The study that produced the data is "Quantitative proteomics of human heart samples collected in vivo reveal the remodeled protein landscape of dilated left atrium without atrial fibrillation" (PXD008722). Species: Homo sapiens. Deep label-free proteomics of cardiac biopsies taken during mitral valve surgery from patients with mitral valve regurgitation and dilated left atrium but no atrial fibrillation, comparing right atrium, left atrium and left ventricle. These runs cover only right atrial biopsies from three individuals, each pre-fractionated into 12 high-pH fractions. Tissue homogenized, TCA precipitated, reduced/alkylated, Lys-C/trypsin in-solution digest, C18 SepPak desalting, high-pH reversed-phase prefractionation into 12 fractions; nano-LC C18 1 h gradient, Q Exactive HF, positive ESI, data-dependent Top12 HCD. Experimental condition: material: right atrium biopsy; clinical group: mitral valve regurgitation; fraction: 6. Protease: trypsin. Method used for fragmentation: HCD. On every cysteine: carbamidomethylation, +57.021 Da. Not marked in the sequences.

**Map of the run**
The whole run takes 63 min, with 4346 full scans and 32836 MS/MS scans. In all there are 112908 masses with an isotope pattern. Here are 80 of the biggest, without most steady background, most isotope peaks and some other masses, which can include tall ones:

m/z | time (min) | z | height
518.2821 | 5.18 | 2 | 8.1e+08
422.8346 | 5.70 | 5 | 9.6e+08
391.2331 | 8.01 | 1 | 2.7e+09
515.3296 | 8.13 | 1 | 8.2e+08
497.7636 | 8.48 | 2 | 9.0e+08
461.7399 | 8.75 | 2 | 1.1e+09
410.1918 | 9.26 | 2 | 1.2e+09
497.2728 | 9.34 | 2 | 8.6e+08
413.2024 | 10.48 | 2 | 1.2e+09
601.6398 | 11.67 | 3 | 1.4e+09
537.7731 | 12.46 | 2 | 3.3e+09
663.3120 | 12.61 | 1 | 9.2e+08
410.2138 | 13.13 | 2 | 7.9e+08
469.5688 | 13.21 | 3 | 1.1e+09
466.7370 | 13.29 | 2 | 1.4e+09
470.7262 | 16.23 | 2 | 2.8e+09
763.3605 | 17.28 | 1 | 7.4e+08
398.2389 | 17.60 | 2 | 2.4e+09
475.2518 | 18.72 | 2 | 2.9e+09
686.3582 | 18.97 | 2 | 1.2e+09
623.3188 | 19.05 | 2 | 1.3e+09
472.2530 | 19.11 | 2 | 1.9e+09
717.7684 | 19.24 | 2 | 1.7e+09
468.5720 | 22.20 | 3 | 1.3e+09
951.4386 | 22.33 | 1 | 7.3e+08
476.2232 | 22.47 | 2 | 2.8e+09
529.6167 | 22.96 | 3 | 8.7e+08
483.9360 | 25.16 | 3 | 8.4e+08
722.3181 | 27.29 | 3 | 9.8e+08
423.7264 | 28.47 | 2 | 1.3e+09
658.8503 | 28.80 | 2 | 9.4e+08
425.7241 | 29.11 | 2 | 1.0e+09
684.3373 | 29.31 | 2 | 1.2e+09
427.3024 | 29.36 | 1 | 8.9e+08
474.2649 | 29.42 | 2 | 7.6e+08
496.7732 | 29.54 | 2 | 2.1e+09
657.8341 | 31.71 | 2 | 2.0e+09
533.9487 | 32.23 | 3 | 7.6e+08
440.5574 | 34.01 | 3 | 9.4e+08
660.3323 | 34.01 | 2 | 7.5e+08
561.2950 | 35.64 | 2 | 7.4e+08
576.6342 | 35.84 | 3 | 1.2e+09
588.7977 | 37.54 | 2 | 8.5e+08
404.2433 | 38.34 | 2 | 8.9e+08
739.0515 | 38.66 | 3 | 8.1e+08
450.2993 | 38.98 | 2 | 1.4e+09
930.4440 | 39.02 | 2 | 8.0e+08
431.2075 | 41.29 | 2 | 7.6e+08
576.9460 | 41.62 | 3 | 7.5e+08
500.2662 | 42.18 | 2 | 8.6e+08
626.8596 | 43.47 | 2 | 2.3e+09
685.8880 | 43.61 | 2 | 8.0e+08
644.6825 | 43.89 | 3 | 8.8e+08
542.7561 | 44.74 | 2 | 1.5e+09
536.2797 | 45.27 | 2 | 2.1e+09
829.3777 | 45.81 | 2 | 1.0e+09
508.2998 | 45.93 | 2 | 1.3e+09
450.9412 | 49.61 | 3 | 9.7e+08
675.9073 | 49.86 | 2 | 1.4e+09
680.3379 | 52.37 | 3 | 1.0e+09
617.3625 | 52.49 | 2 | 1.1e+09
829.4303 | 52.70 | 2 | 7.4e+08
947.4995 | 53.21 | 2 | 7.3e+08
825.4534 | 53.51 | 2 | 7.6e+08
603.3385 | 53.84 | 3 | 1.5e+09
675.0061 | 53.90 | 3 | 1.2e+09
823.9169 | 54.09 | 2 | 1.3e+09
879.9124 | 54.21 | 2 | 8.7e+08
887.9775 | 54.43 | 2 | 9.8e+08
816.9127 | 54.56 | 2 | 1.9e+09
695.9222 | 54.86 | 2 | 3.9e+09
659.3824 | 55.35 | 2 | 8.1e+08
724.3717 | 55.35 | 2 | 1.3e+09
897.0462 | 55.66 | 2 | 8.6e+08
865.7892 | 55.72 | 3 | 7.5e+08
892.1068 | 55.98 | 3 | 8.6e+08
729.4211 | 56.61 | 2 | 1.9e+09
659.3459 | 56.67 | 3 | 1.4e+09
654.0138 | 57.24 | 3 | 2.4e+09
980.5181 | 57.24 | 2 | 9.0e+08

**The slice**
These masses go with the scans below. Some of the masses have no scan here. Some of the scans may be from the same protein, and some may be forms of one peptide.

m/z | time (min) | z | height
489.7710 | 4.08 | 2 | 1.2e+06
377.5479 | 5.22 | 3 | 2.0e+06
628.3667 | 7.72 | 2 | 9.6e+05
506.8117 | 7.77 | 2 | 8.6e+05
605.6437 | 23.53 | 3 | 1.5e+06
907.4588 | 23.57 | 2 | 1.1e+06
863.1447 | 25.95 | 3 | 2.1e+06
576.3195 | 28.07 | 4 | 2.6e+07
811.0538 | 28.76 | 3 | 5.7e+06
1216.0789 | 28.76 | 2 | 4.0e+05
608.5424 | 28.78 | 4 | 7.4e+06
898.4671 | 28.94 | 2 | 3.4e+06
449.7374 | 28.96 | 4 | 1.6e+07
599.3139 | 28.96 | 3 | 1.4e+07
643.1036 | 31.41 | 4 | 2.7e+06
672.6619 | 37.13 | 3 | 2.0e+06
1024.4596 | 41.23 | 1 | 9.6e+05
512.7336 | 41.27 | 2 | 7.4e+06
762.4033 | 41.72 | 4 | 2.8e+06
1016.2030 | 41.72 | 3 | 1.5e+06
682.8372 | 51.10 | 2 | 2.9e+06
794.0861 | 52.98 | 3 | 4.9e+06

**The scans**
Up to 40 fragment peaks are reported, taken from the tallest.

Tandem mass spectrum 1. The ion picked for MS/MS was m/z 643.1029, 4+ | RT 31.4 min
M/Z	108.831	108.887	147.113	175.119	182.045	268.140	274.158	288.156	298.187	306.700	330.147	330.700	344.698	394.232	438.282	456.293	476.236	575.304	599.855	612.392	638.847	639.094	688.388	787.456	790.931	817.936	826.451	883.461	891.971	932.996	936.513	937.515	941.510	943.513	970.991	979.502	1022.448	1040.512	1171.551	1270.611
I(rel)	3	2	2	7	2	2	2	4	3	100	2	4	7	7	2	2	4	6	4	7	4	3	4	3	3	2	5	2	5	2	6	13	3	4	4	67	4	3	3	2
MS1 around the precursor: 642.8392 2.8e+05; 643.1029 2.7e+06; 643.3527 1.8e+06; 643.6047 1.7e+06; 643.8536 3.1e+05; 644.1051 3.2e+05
What it could be: {"[-17.0265]-QRAHVIVMAATNRPNSIDPALRR": "90%"}
Source protein: Transitional endoplasmic reticulum ATPase (VCP, P55072)
Peak identities: 175.119 (y1), 268.140 (b2), 288.156 (b5(2+)), 298.187 (y5-NH3(2+)), 306.700 (y5(2+)), 344.698 (b6(2+)), 394.232 (b7(2+)), 438.282 (internal PALR), 476.236 (b4), 575.304 (b5), 612.392 (y5), 638.847 (precursor-NH3(4+)), 639.094 (precursor-NH3(4+) iso1), 688.388 (b6), 787.456 (b7), 790.931 (y14(2+)), 817.936 (y15-NH3(2+)), 826.451 (y15(2+)), 883.461 (y16-NH3(2+)), 891.971 (y16(2+)), 932.996 (y17-NH3(2+)), 941.510 (y17(2+)), 970.991 (b18-NH3(2+)), 979.502 (b18(2+))

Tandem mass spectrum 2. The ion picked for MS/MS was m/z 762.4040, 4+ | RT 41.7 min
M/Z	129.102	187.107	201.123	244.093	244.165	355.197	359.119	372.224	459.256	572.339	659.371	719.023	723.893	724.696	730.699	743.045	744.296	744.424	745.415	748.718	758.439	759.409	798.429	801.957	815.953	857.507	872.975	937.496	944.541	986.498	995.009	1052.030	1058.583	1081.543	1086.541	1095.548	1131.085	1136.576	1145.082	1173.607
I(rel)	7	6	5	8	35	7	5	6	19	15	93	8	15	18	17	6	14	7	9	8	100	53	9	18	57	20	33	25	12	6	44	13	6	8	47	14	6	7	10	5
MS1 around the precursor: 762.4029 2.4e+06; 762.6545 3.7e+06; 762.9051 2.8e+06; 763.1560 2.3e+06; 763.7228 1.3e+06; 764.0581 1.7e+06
What it could be: {"[-17.0265]-QKNRPNRLIVDEAINEDNSVVSLSQPK": "99%"}
Source protein: Transitional endoplasmic reticulum ATPase (VCP, P55072)
Peak identities: 129.102 (y1-H2O), 187.107 (internal SV), 201.123 (internal SL), 244.093 (internal NE), 244.165 (y2), 355.197 (y3-NH3), 359.119 (internal NED), 372.224 (y3), 459.256 (y4), 572.339 (y5), 659.371 (y6), 723.893 (b12(2+)), 730.699 (b19(3+)), 758.439 (y7), 759.409 (b13(2+)), 815.953 (b14(2+)), 857.507 (y8), 872.975 (b15(2+)), 937.496 (b16(2+)), 944.541 (y9), 986.498 (b17-NH3(2+)), 995.009 (b17(2+)), 1052.030 (b18(2+)), 1058.583 (y10), 1086.541 (b19-H2O(2+)), 1095.548 (b19(2+)), 1136.576 (b20-NH3(2+)), 1145.082 (b20(2+)), 1173.607 (y11)

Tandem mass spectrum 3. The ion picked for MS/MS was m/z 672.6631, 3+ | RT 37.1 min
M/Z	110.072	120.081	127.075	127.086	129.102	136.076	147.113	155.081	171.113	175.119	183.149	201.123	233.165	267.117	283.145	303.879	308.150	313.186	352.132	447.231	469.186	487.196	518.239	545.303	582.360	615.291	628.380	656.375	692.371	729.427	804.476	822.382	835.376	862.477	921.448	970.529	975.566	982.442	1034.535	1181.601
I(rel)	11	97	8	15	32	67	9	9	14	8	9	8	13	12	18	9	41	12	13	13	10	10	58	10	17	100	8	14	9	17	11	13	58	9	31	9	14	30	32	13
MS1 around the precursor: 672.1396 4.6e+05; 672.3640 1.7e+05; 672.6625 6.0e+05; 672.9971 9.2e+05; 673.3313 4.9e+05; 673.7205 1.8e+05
What it could be: {"FGM[+15.9949]TPSKGVLFYGPPGCGK": "90%"}
Source protein: Transitional endoplasmic reticulum ATPase (VCP, P55072)
Peak identities: 120.081 (immonium F), 127.086 (internal GP-CO), 129.102 (y1-H2O), 136.076 (immonium Y), 147.113 (y1), 155.081 (internal GP), 308.150 (y6(2+)), 313.186 (internal PSK), 352.132 (b3), 469.186 (internal PPGCG), 518.239 (y5), 582.360 (internal PSKGVL), 615.291 (y6), 822.382 (b8), 835.376 (y8), 921.448 (b9), 970.529 (b10-CH4SO), 982.442 (y9), 1034.535 (b10), 1181.601 (b11)

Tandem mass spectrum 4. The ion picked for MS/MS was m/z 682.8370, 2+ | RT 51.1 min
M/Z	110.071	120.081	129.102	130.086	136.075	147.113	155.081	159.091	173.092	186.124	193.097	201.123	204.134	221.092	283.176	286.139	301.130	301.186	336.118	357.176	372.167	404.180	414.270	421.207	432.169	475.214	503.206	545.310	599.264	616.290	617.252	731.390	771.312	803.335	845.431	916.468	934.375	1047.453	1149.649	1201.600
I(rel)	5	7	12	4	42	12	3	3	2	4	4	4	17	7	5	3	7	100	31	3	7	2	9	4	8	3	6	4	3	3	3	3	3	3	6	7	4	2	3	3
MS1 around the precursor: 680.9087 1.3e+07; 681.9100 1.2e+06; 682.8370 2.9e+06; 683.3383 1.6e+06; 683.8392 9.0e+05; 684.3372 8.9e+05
What it could be: {"YGDLANWMIPGK": "99%"}
Source protein: Succinyl-CoA:3-ketoacid coenzyme A transferase 1, mitochondrial (OXCT1, P55809) (or a close relative)
Peak identities: 129.102 (y1-H2O), 130.086 (y1-NH3), 136.075 (immonium Y), 147.113 (y1), 155.081 (internal PG), 159.091 (immonium W), 186.124 (y2-H2O), 193.097 (a2), 204.134 (y2), 221.092 (b2), 283.176 (y3-H2O), 286.139 (internal GDL), 301.130 (internal NW), 301.186 (y3), 336.118 (b3), 357.176 (internal GDLA), 372.167 (internal ANW), 414.270 (y4), 432.169 (internal NWM), 503.206 (internal ANWM), 545.310 (y5), 617.252 (b6-NH3), 731.390 (y6), 803.335 (b7-NH3), 845.431 (y7), 916.468 (y8), 934.375 (b8-NH3), 1047.453 (b9-NH3), 1201.600 (y11)

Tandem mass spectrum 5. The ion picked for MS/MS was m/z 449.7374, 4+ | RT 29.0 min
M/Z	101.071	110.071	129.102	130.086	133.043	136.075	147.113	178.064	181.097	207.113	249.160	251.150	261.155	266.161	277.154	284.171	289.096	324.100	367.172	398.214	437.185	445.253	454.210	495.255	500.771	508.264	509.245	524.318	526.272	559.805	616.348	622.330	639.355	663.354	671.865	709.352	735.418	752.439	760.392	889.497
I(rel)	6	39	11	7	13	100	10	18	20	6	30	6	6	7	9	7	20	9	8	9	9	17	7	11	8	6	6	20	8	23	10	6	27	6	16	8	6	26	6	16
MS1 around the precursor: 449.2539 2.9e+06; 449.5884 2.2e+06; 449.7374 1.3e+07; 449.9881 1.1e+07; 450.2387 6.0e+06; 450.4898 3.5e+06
What it could be: {"IYCQITQHLLQNHK": "99%"}
Source protein: cGMP-inhibited 3',5'-cyclic phosphodiesterase 3A (PDE3A, Q14432)
Peak identities: 101.071 (immonium Q), 110.071 (immonium H), 129.102 (y1-H2O), 130.086 (y1-NH3), 133.043 (immonium C(cam)), 136.075 (immonium Y), 147.113 (y1), 249.160 (a2), 251.150 (internal HL), 266.161 (y2-H2O), 277.154 (b2), 284.171 (y2), 289.096 (internal CQ), 324.100 (internal YC), 367.172 (internal TQH), 398.214 (y3), 437.185 (b3), 445.253 (y7(2+)), 500.771 (y8-NH3(2+)), 508.264 (y4-H2O), 509.245 (y4-NH3), 526.272 (y4), 559.805 (y9(2+)), 616.348 (y10(2+)), 622.330 (y5-NH3), 639.355 (y5), 671.865 (y11-NH3(2+)), 735.418 (y6-NH3), 752.439 (y6), 760.392 (y12(2+)), 889.497 (y7)

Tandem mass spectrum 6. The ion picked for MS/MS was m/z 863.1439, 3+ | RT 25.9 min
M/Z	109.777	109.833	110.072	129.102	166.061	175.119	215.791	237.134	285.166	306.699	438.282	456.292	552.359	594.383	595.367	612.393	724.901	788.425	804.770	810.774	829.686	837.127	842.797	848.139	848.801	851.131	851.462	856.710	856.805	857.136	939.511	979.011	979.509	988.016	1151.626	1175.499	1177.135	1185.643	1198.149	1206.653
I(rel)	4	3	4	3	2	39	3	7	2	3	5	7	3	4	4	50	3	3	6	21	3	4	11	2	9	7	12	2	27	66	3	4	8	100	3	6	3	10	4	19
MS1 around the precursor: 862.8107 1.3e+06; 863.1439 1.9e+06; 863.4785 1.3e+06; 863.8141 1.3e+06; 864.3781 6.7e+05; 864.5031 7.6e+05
What it could be: {"QRAHVIVMAATNRPNSIDPALRR picked at isotope +1": "60%"}
Source protein: Transitional endoplasmic reticulum ATPase (VCP, P55072), if the peptide is right
Peak identities: 110.072 (immonium H), 175.119 (y1), 237.134 (internal HV), 285.166 (b2), 306.699 (y5(2+)), 438.282 (internal PALR), 595.367 (y5-NH3), 612.393 (y5), 724.901 (b13(2+)), 856.805 (precursor-H2O(3+)), 857.136 (precursor-NH3(3+)), 979.011 (b18-H2O(2+)), 979.509 (b18-NH3(2+)), 988.016 (b18(2+)), 1151.626 (y21(2+)), 1198.149 (b22-NH3(2+)), 1206.653 (b22(2+))

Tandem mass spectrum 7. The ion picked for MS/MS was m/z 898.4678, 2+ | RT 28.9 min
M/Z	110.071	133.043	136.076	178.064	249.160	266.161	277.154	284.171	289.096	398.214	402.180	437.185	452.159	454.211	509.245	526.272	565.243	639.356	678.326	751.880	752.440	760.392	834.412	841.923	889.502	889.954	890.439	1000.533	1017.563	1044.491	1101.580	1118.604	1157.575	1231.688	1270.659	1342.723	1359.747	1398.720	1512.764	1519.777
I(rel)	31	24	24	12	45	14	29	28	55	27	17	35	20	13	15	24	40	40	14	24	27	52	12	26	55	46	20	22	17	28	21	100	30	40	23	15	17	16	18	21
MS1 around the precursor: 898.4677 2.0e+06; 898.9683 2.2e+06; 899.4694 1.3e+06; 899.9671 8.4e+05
Same neutral mass as scan 5, in a different charge state and at about the same time. The peaks in common include that scan's b3, y2, y3, y4, y5, y6, y7 and y12(2+).
What it could be: {"IYCQITQHLLQNHK": "99%"}
Source protein: cGMP-inhibited 3',5'-cyclic phosphodiesterase 3A (PDE3A, Q14432)
Peak identities: 110.071 (immonium H), 133.043 (immonium C(cam)), 136.076 (immonium Y), 249.160 (a2), 266.161 (y2-H2O), 277.154 (b2), 284.171 (y2), 289.096 (internal CQ), 398.214 (y3), 402.180 (internal CQI), 437.185 (b3), 452.159 (internal YCQ), 509.245 (y4-NH3), 526.272 (y4), 565.243 (b4), 639.356 (y5), 678.326 (b5), 751.880 (y12-NH3(2+)), 752.440 (y6), 760.392 (y12(2+)), 841.923 (y13(2+)), 889.502 (y7), 889.954 (precursor-NH3(2+)), 1000.533 (y8-NH3), 1017.563 (y8), 1044.491 (b8), 1101.580 (y9-NH3), 1118.604 (y9), 1157.575 (b9), 1231.688 (y10), 1270.659 (b10), 1342.723 (y11-NH3), 1359.747 (y11), 1398.720 (b11), 1512.764 (b12), 1519.777 (y12)

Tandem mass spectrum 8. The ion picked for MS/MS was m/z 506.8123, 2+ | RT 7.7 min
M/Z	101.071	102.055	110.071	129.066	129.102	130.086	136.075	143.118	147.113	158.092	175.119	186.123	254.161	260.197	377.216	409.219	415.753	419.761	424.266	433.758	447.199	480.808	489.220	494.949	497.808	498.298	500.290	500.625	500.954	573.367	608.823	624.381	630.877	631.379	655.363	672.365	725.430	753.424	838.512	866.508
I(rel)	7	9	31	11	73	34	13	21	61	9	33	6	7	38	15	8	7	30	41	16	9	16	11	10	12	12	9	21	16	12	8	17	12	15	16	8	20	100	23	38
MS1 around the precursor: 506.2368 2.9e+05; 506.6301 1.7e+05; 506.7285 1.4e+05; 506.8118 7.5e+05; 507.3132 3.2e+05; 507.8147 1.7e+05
What it could be: {"PRKIEEIK": "99%"}
Source protein: Large ribosomal subunit protein eL38 (RPL38, P63173)
Peak identities: 102.055 (immonium E), 129.102 (y1-H2O), 130.086 (y1-NH3), 147.113 (y1), 254.161 (b2), 260.197 (y2), 377.216 (b6(2+)), 433.758 (b7(2+)), 497.808 (precursor-H2O(2+)), 498.298 (precursor-NH3(2+)), 624.381 (b5), 725.430 (a6), 753.424 (b6), 838.512 (a7), 866.508 (b7)

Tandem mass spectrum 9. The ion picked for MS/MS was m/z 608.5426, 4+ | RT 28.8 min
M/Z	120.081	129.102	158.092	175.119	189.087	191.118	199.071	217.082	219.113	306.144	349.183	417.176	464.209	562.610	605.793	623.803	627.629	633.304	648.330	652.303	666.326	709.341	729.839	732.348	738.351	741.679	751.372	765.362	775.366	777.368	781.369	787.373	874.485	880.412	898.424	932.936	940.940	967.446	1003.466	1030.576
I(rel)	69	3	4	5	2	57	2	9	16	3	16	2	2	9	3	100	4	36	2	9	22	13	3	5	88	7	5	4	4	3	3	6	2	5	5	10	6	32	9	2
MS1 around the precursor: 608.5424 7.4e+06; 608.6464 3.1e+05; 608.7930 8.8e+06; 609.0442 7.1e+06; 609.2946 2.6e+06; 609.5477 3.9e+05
What it could be: {"AFSEVPDRAPDSRPEEALDSSR": "99%"}
Source protein: Transmembrane protein 119 (TMEM119, Q4V9L6)
Peak identities: 120.081 (immonium F), 158.092 (y1-NH3), 175.119 (y1), 189.087 (internal SE-CO), 191.118 (a2), 199.071 (internal SE-H2O), 217.082 (internal SE), 219.113 (b2), 306.144 (b3), 349.183 (y3), 417.176 (b4-H2O), 464.209 (y4), 562.610 (y15(3+)), 623.803 (y11(2+)), 633.304 (y17(3+)), 648.330 (y6), 652.303 (internal PDRAPD), 666.326 (y18(3+)), 709.341 (y19(3+)), 729.839 (y13(2+)), 738.351 (y20(3+)), 765.362 (y14(2+)), 777.368 (y7), 787.373 (y21(3+)), 940.940 (y17-NH3(2+)), 1003.466 (y9)

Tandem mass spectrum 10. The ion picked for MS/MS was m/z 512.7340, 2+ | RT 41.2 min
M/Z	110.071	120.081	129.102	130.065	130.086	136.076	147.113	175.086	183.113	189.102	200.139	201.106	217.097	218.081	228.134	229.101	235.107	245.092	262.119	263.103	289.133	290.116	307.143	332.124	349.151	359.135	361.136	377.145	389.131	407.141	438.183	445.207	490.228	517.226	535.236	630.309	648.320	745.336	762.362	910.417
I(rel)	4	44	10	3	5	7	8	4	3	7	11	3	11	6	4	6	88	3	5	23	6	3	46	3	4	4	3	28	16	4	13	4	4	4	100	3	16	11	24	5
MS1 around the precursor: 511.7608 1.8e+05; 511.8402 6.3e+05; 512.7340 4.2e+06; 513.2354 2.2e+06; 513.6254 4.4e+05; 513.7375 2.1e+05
What it could be: {"N[+0.9840]FNLPMCK": "95%"}
Source protein: Succinyl-CoA:3-ketoacid coenzyme A transferase 1, mitochondrial (OXCT1, P55809)
Peak identities: 120.081 (immonium F), 129.102 (y1-H2O), 130.086 (y1-NH3), 147.113 (y1), 200.139 (internal NL-CO), 201.106 (internal PM-CO), 228.134 (internal NL), 229.101 (internal PM), 235.107 (a2), 245.092 (b2-H2O), 262.119 (internal FN), 263.103 (b2), 289.133 (y2-H2O), 290.116 (y2-NH3), 307.143 (y2), 349.151 (a3), 359.135 (b3-H2O), 377.145 (b3), 389.131 (internal PMC), 438.183 (y3), 490.228 (b4), 517.226 (y4-H2O), 535.236 (y4), 648.320 (y5), 745.336 (y6-NH3), 762.362 (y6)

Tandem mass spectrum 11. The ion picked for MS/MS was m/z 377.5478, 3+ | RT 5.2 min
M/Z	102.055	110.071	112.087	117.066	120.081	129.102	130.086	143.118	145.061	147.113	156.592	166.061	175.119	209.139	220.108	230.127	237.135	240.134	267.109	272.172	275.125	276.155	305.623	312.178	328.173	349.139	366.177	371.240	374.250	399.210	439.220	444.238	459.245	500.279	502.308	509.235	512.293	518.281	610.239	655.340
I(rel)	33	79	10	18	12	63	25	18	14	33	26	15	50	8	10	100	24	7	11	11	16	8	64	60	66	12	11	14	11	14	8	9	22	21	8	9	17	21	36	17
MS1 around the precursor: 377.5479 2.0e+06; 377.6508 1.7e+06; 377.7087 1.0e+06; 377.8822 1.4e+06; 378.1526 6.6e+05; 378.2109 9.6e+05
What it could be: {"RLTEEQARK": "85%"}
Source protein: Disks large homolog 1 (DLG1, Q12959) (or a close relative)
Peak identities: 102.055 (immonium E), 112.087 (immonium R-NH3), 129.102 (y1-H2O), 130.086 (y1-NH3), 147.113 (y1), 371.240 (b3), 374.250 (y3), 500.279 (b4), 502.308 (y4)

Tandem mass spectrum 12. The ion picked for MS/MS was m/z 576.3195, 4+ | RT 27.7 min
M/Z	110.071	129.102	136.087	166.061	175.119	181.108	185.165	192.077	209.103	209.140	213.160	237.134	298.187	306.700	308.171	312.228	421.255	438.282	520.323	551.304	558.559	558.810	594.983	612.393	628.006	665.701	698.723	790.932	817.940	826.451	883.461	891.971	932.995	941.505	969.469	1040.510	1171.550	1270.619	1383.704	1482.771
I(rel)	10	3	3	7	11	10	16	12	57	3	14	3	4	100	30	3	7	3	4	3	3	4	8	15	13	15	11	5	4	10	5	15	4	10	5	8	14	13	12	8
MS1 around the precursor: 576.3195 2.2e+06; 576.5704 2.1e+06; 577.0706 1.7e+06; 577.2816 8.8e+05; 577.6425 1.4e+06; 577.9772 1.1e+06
Against scan 1, this peptide measures about 267.13 Da lighter. The peaks in common include that scan's y1, y5, y5(2+), y14(2+), y15(2+), y16(2+) and y17(2+). Shifted by that mass: that scan's b4 to 209.103 (b2 here), b5 to 308.171 (b3 here), b6 to 421.255 (b4 here), b7 to 520.323 (b5 here).
What it could be: {"AHVIVMAATNRPNSIDPALRR": "90%"}
Source protein: Transitional endoplasmic reticulum ATPase (VCP, P55072)
Peak identities: 110.071 (immonium H), 175.119 (y1), 181.108 (a2), 185.165 (internal VI-CO), 209.103 (b2), 209.140 (internal HV-CO), 213.160 (internal VI), 237.134 (internal HV), 298.187 (y5-NH3(2+)), 306.700 (y5(2+)), 308.171 (b3), 312.228 (internal VIV), 421.255 (b4), 438.282 (internal PALR), 520.323 (b5), 551.304 (y15(3+)), 558.559 (y20(4+)), 558.810 (y20(4+) iso1), 594.983 (y16(3+)), 612.393 (y5), 628.006 (y17(3+)), 665.701 (y18(3+)), 698.723 (y19(3+)), 790.932 (y14(2+)), 817.940 (y15-NH3(2+)), 826.451 (y15(2+)), 883.461 (y16-NH3(2+)), 891.971 (y16(2+)), 932.995 (y17-NH3(2+)), 941.505 (y17(2+))

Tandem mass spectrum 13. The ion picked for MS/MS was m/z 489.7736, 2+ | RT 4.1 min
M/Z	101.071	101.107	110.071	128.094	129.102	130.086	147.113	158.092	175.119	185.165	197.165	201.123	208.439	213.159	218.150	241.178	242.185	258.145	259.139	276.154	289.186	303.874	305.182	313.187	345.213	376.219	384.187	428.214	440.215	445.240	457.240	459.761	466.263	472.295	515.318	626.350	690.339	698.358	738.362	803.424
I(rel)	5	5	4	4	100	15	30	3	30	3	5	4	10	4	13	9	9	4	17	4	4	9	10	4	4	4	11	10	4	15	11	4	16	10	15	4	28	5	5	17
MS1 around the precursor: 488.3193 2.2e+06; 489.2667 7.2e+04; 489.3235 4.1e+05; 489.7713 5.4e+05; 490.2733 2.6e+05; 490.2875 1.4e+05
What it could be: no reliable match

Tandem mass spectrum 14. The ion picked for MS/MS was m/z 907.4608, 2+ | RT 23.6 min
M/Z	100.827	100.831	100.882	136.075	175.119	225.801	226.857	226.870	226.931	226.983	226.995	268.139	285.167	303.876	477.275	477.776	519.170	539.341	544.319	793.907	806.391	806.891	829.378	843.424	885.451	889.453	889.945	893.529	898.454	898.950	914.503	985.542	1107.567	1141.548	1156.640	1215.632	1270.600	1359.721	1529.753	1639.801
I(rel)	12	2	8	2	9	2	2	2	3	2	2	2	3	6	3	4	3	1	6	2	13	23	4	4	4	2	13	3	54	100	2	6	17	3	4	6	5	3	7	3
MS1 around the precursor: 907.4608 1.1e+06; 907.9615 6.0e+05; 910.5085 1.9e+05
What it could be: {"QRGQETEALQEQLQR": "99%"}
Source protein: Rab-interacting lysosomal protein (RILP, Q96NA2)
Peak identities: 175.119 (y1), 268.139 (b2-NH3), 285.167 (b2), 544.319 (y4), 829.378 (b7), 843.424 (y14(2+)), 898.454 (precursor-H2O(2+)), 898.950 (precursor-NH3(2+)), 914.503 (y7), 985.542 (y8), 1141.548 (b10), 1215.632 (y10), 1270.600 (b11), 1529.753 (y13), 1639.801 (b14)

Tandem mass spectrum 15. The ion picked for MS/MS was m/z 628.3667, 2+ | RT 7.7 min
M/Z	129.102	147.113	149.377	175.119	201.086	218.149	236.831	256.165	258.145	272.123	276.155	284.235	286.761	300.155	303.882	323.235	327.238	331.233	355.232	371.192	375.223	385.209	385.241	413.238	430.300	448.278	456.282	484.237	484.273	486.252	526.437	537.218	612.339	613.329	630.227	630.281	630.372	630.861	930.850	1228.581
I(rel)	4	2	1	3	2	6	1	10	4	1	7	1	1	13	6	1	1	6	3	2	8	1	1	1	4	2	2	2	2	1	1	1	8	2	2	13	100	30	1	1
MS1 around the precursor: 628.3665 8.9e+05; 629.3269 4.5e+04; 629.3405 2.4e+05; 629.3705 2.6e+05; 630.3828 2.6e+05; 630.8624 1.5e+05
What it could be: unknown

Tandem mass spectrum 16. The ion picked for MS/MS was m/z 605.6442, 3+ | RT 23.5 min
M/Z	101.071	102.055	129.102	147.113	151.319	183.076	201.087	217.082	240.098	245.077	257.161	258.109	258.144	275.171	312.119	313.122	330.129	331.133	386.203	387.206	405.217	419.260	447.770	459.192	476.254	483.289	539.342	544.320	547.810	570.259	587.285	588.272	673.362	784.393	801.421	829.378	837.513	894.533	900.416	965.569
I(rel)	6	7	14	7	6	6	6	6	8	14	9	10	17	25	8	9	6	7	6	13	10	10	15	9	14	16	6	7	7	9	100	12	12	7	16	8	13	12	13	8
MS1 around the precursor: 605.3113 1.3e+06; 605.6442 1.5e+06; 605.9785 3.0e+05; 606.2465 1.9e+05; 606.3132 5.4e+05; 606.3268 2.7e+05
What it could be: {"QRGQETEALQEQLQR picked at isotope +1": "90%"}
Source protein: Rab-interacting lysosomal protein (RILP, Q96NA2)
Peak identities: 101.071 (a1), 102.055 (immonium E), 544.320 (y4), 673.362 (y5), 784.393 (y6-NH3), 801.421 (y6), 829.378 (b7), 900.416 (b8)

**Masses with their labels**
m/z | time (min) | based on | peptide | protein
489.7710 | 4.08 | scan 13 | unknown | -
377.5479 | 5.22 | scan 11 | RLTEEQARK | DLG1 (or a close relative)
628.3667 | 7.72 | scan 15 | unknown | -
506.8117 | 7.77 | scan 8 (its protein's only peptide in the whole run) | PRKIEEIK | RPL38 (rests on one peptide)
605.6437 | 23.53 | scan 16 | QRGQETEALQEQLQR picked at isotope +1 | RILP
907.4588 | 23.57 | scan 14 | QRGQETEALQEQLQR | RILP
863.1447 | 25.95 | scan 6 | QRAHVIVMAATNRPNSIDPALRR picked at isotope +1 (uncertain) | VCP, if the peptide is right
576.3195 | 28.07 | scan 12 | AHVIVMAATNRPNSIDPALRR | VCP
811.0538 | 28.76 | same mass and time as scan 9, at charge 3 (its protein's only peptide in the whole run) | AFSEVPDRAPDSRPEEALDSSR | TMEM119 (rests on one peptide)
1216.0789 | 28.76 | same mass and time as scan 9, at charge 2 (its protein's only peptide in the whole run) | AFSEVPDRAPDSRPEEALDSSR | TMEM119 (rests on one peptide)
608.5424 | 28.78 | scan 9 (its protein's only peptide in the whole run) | AFSEVPDRAPDSRPEEALDSSR | TMEM119 (rests on one peptide)
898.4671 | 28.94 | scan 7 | IYCQITQHLLQNHK | PDE3A
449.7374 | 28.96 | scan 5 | IYCQITQHLLQNHK | PDE3A
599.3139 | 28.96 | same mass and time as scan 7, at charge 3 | IYCQITQHLLQNHK | PDE3A
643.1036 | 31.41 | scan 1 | [-17.0265]-QRAHVIVMAATNRPNSIDPALRR | VCP
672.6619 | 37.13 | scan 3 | FGM[+15.9949]TPSKGVLFYGPPGCGK | VCP
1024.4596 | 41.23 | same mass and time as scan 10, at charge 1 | N[+0.9840]FNLPMCK | OXCT1
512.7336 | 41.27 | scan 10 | N[+0.9840]FNLPMCK | OXCT1
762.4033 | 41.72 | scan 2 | [-17.0265]-QKNRPNRLIVDEAINEDNSVVSLSQPK | VCP
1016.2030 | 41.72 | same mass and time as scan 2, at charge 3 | [-17.0265]-QKNRPNRLIVDEAINEDNSVVSLSQPK | VCP
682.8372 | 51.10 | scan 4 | YGDLANWMIPGK | OXCT1 (or a close relative)
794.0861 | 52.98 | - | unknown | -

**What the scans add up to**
- Scans 1, 2, 3 and 12: 4 peptides of Transitional endoplasmic reticulum ATPase (VCP, P55072). These scans cover residues 19-45, 337-359 and 506-524 of its 806 residues. Scan 6 may belong here too.
- Scans 4 and 10: 2 peptides of Succinyl-CoA:3-ketoacid coenzyme A transferase 1, mitochondrial (OXCT1, P55809). These scans cover residues 229-236 and 407-418 of its 520 residues. 1 of the peptides could also come from a close relative.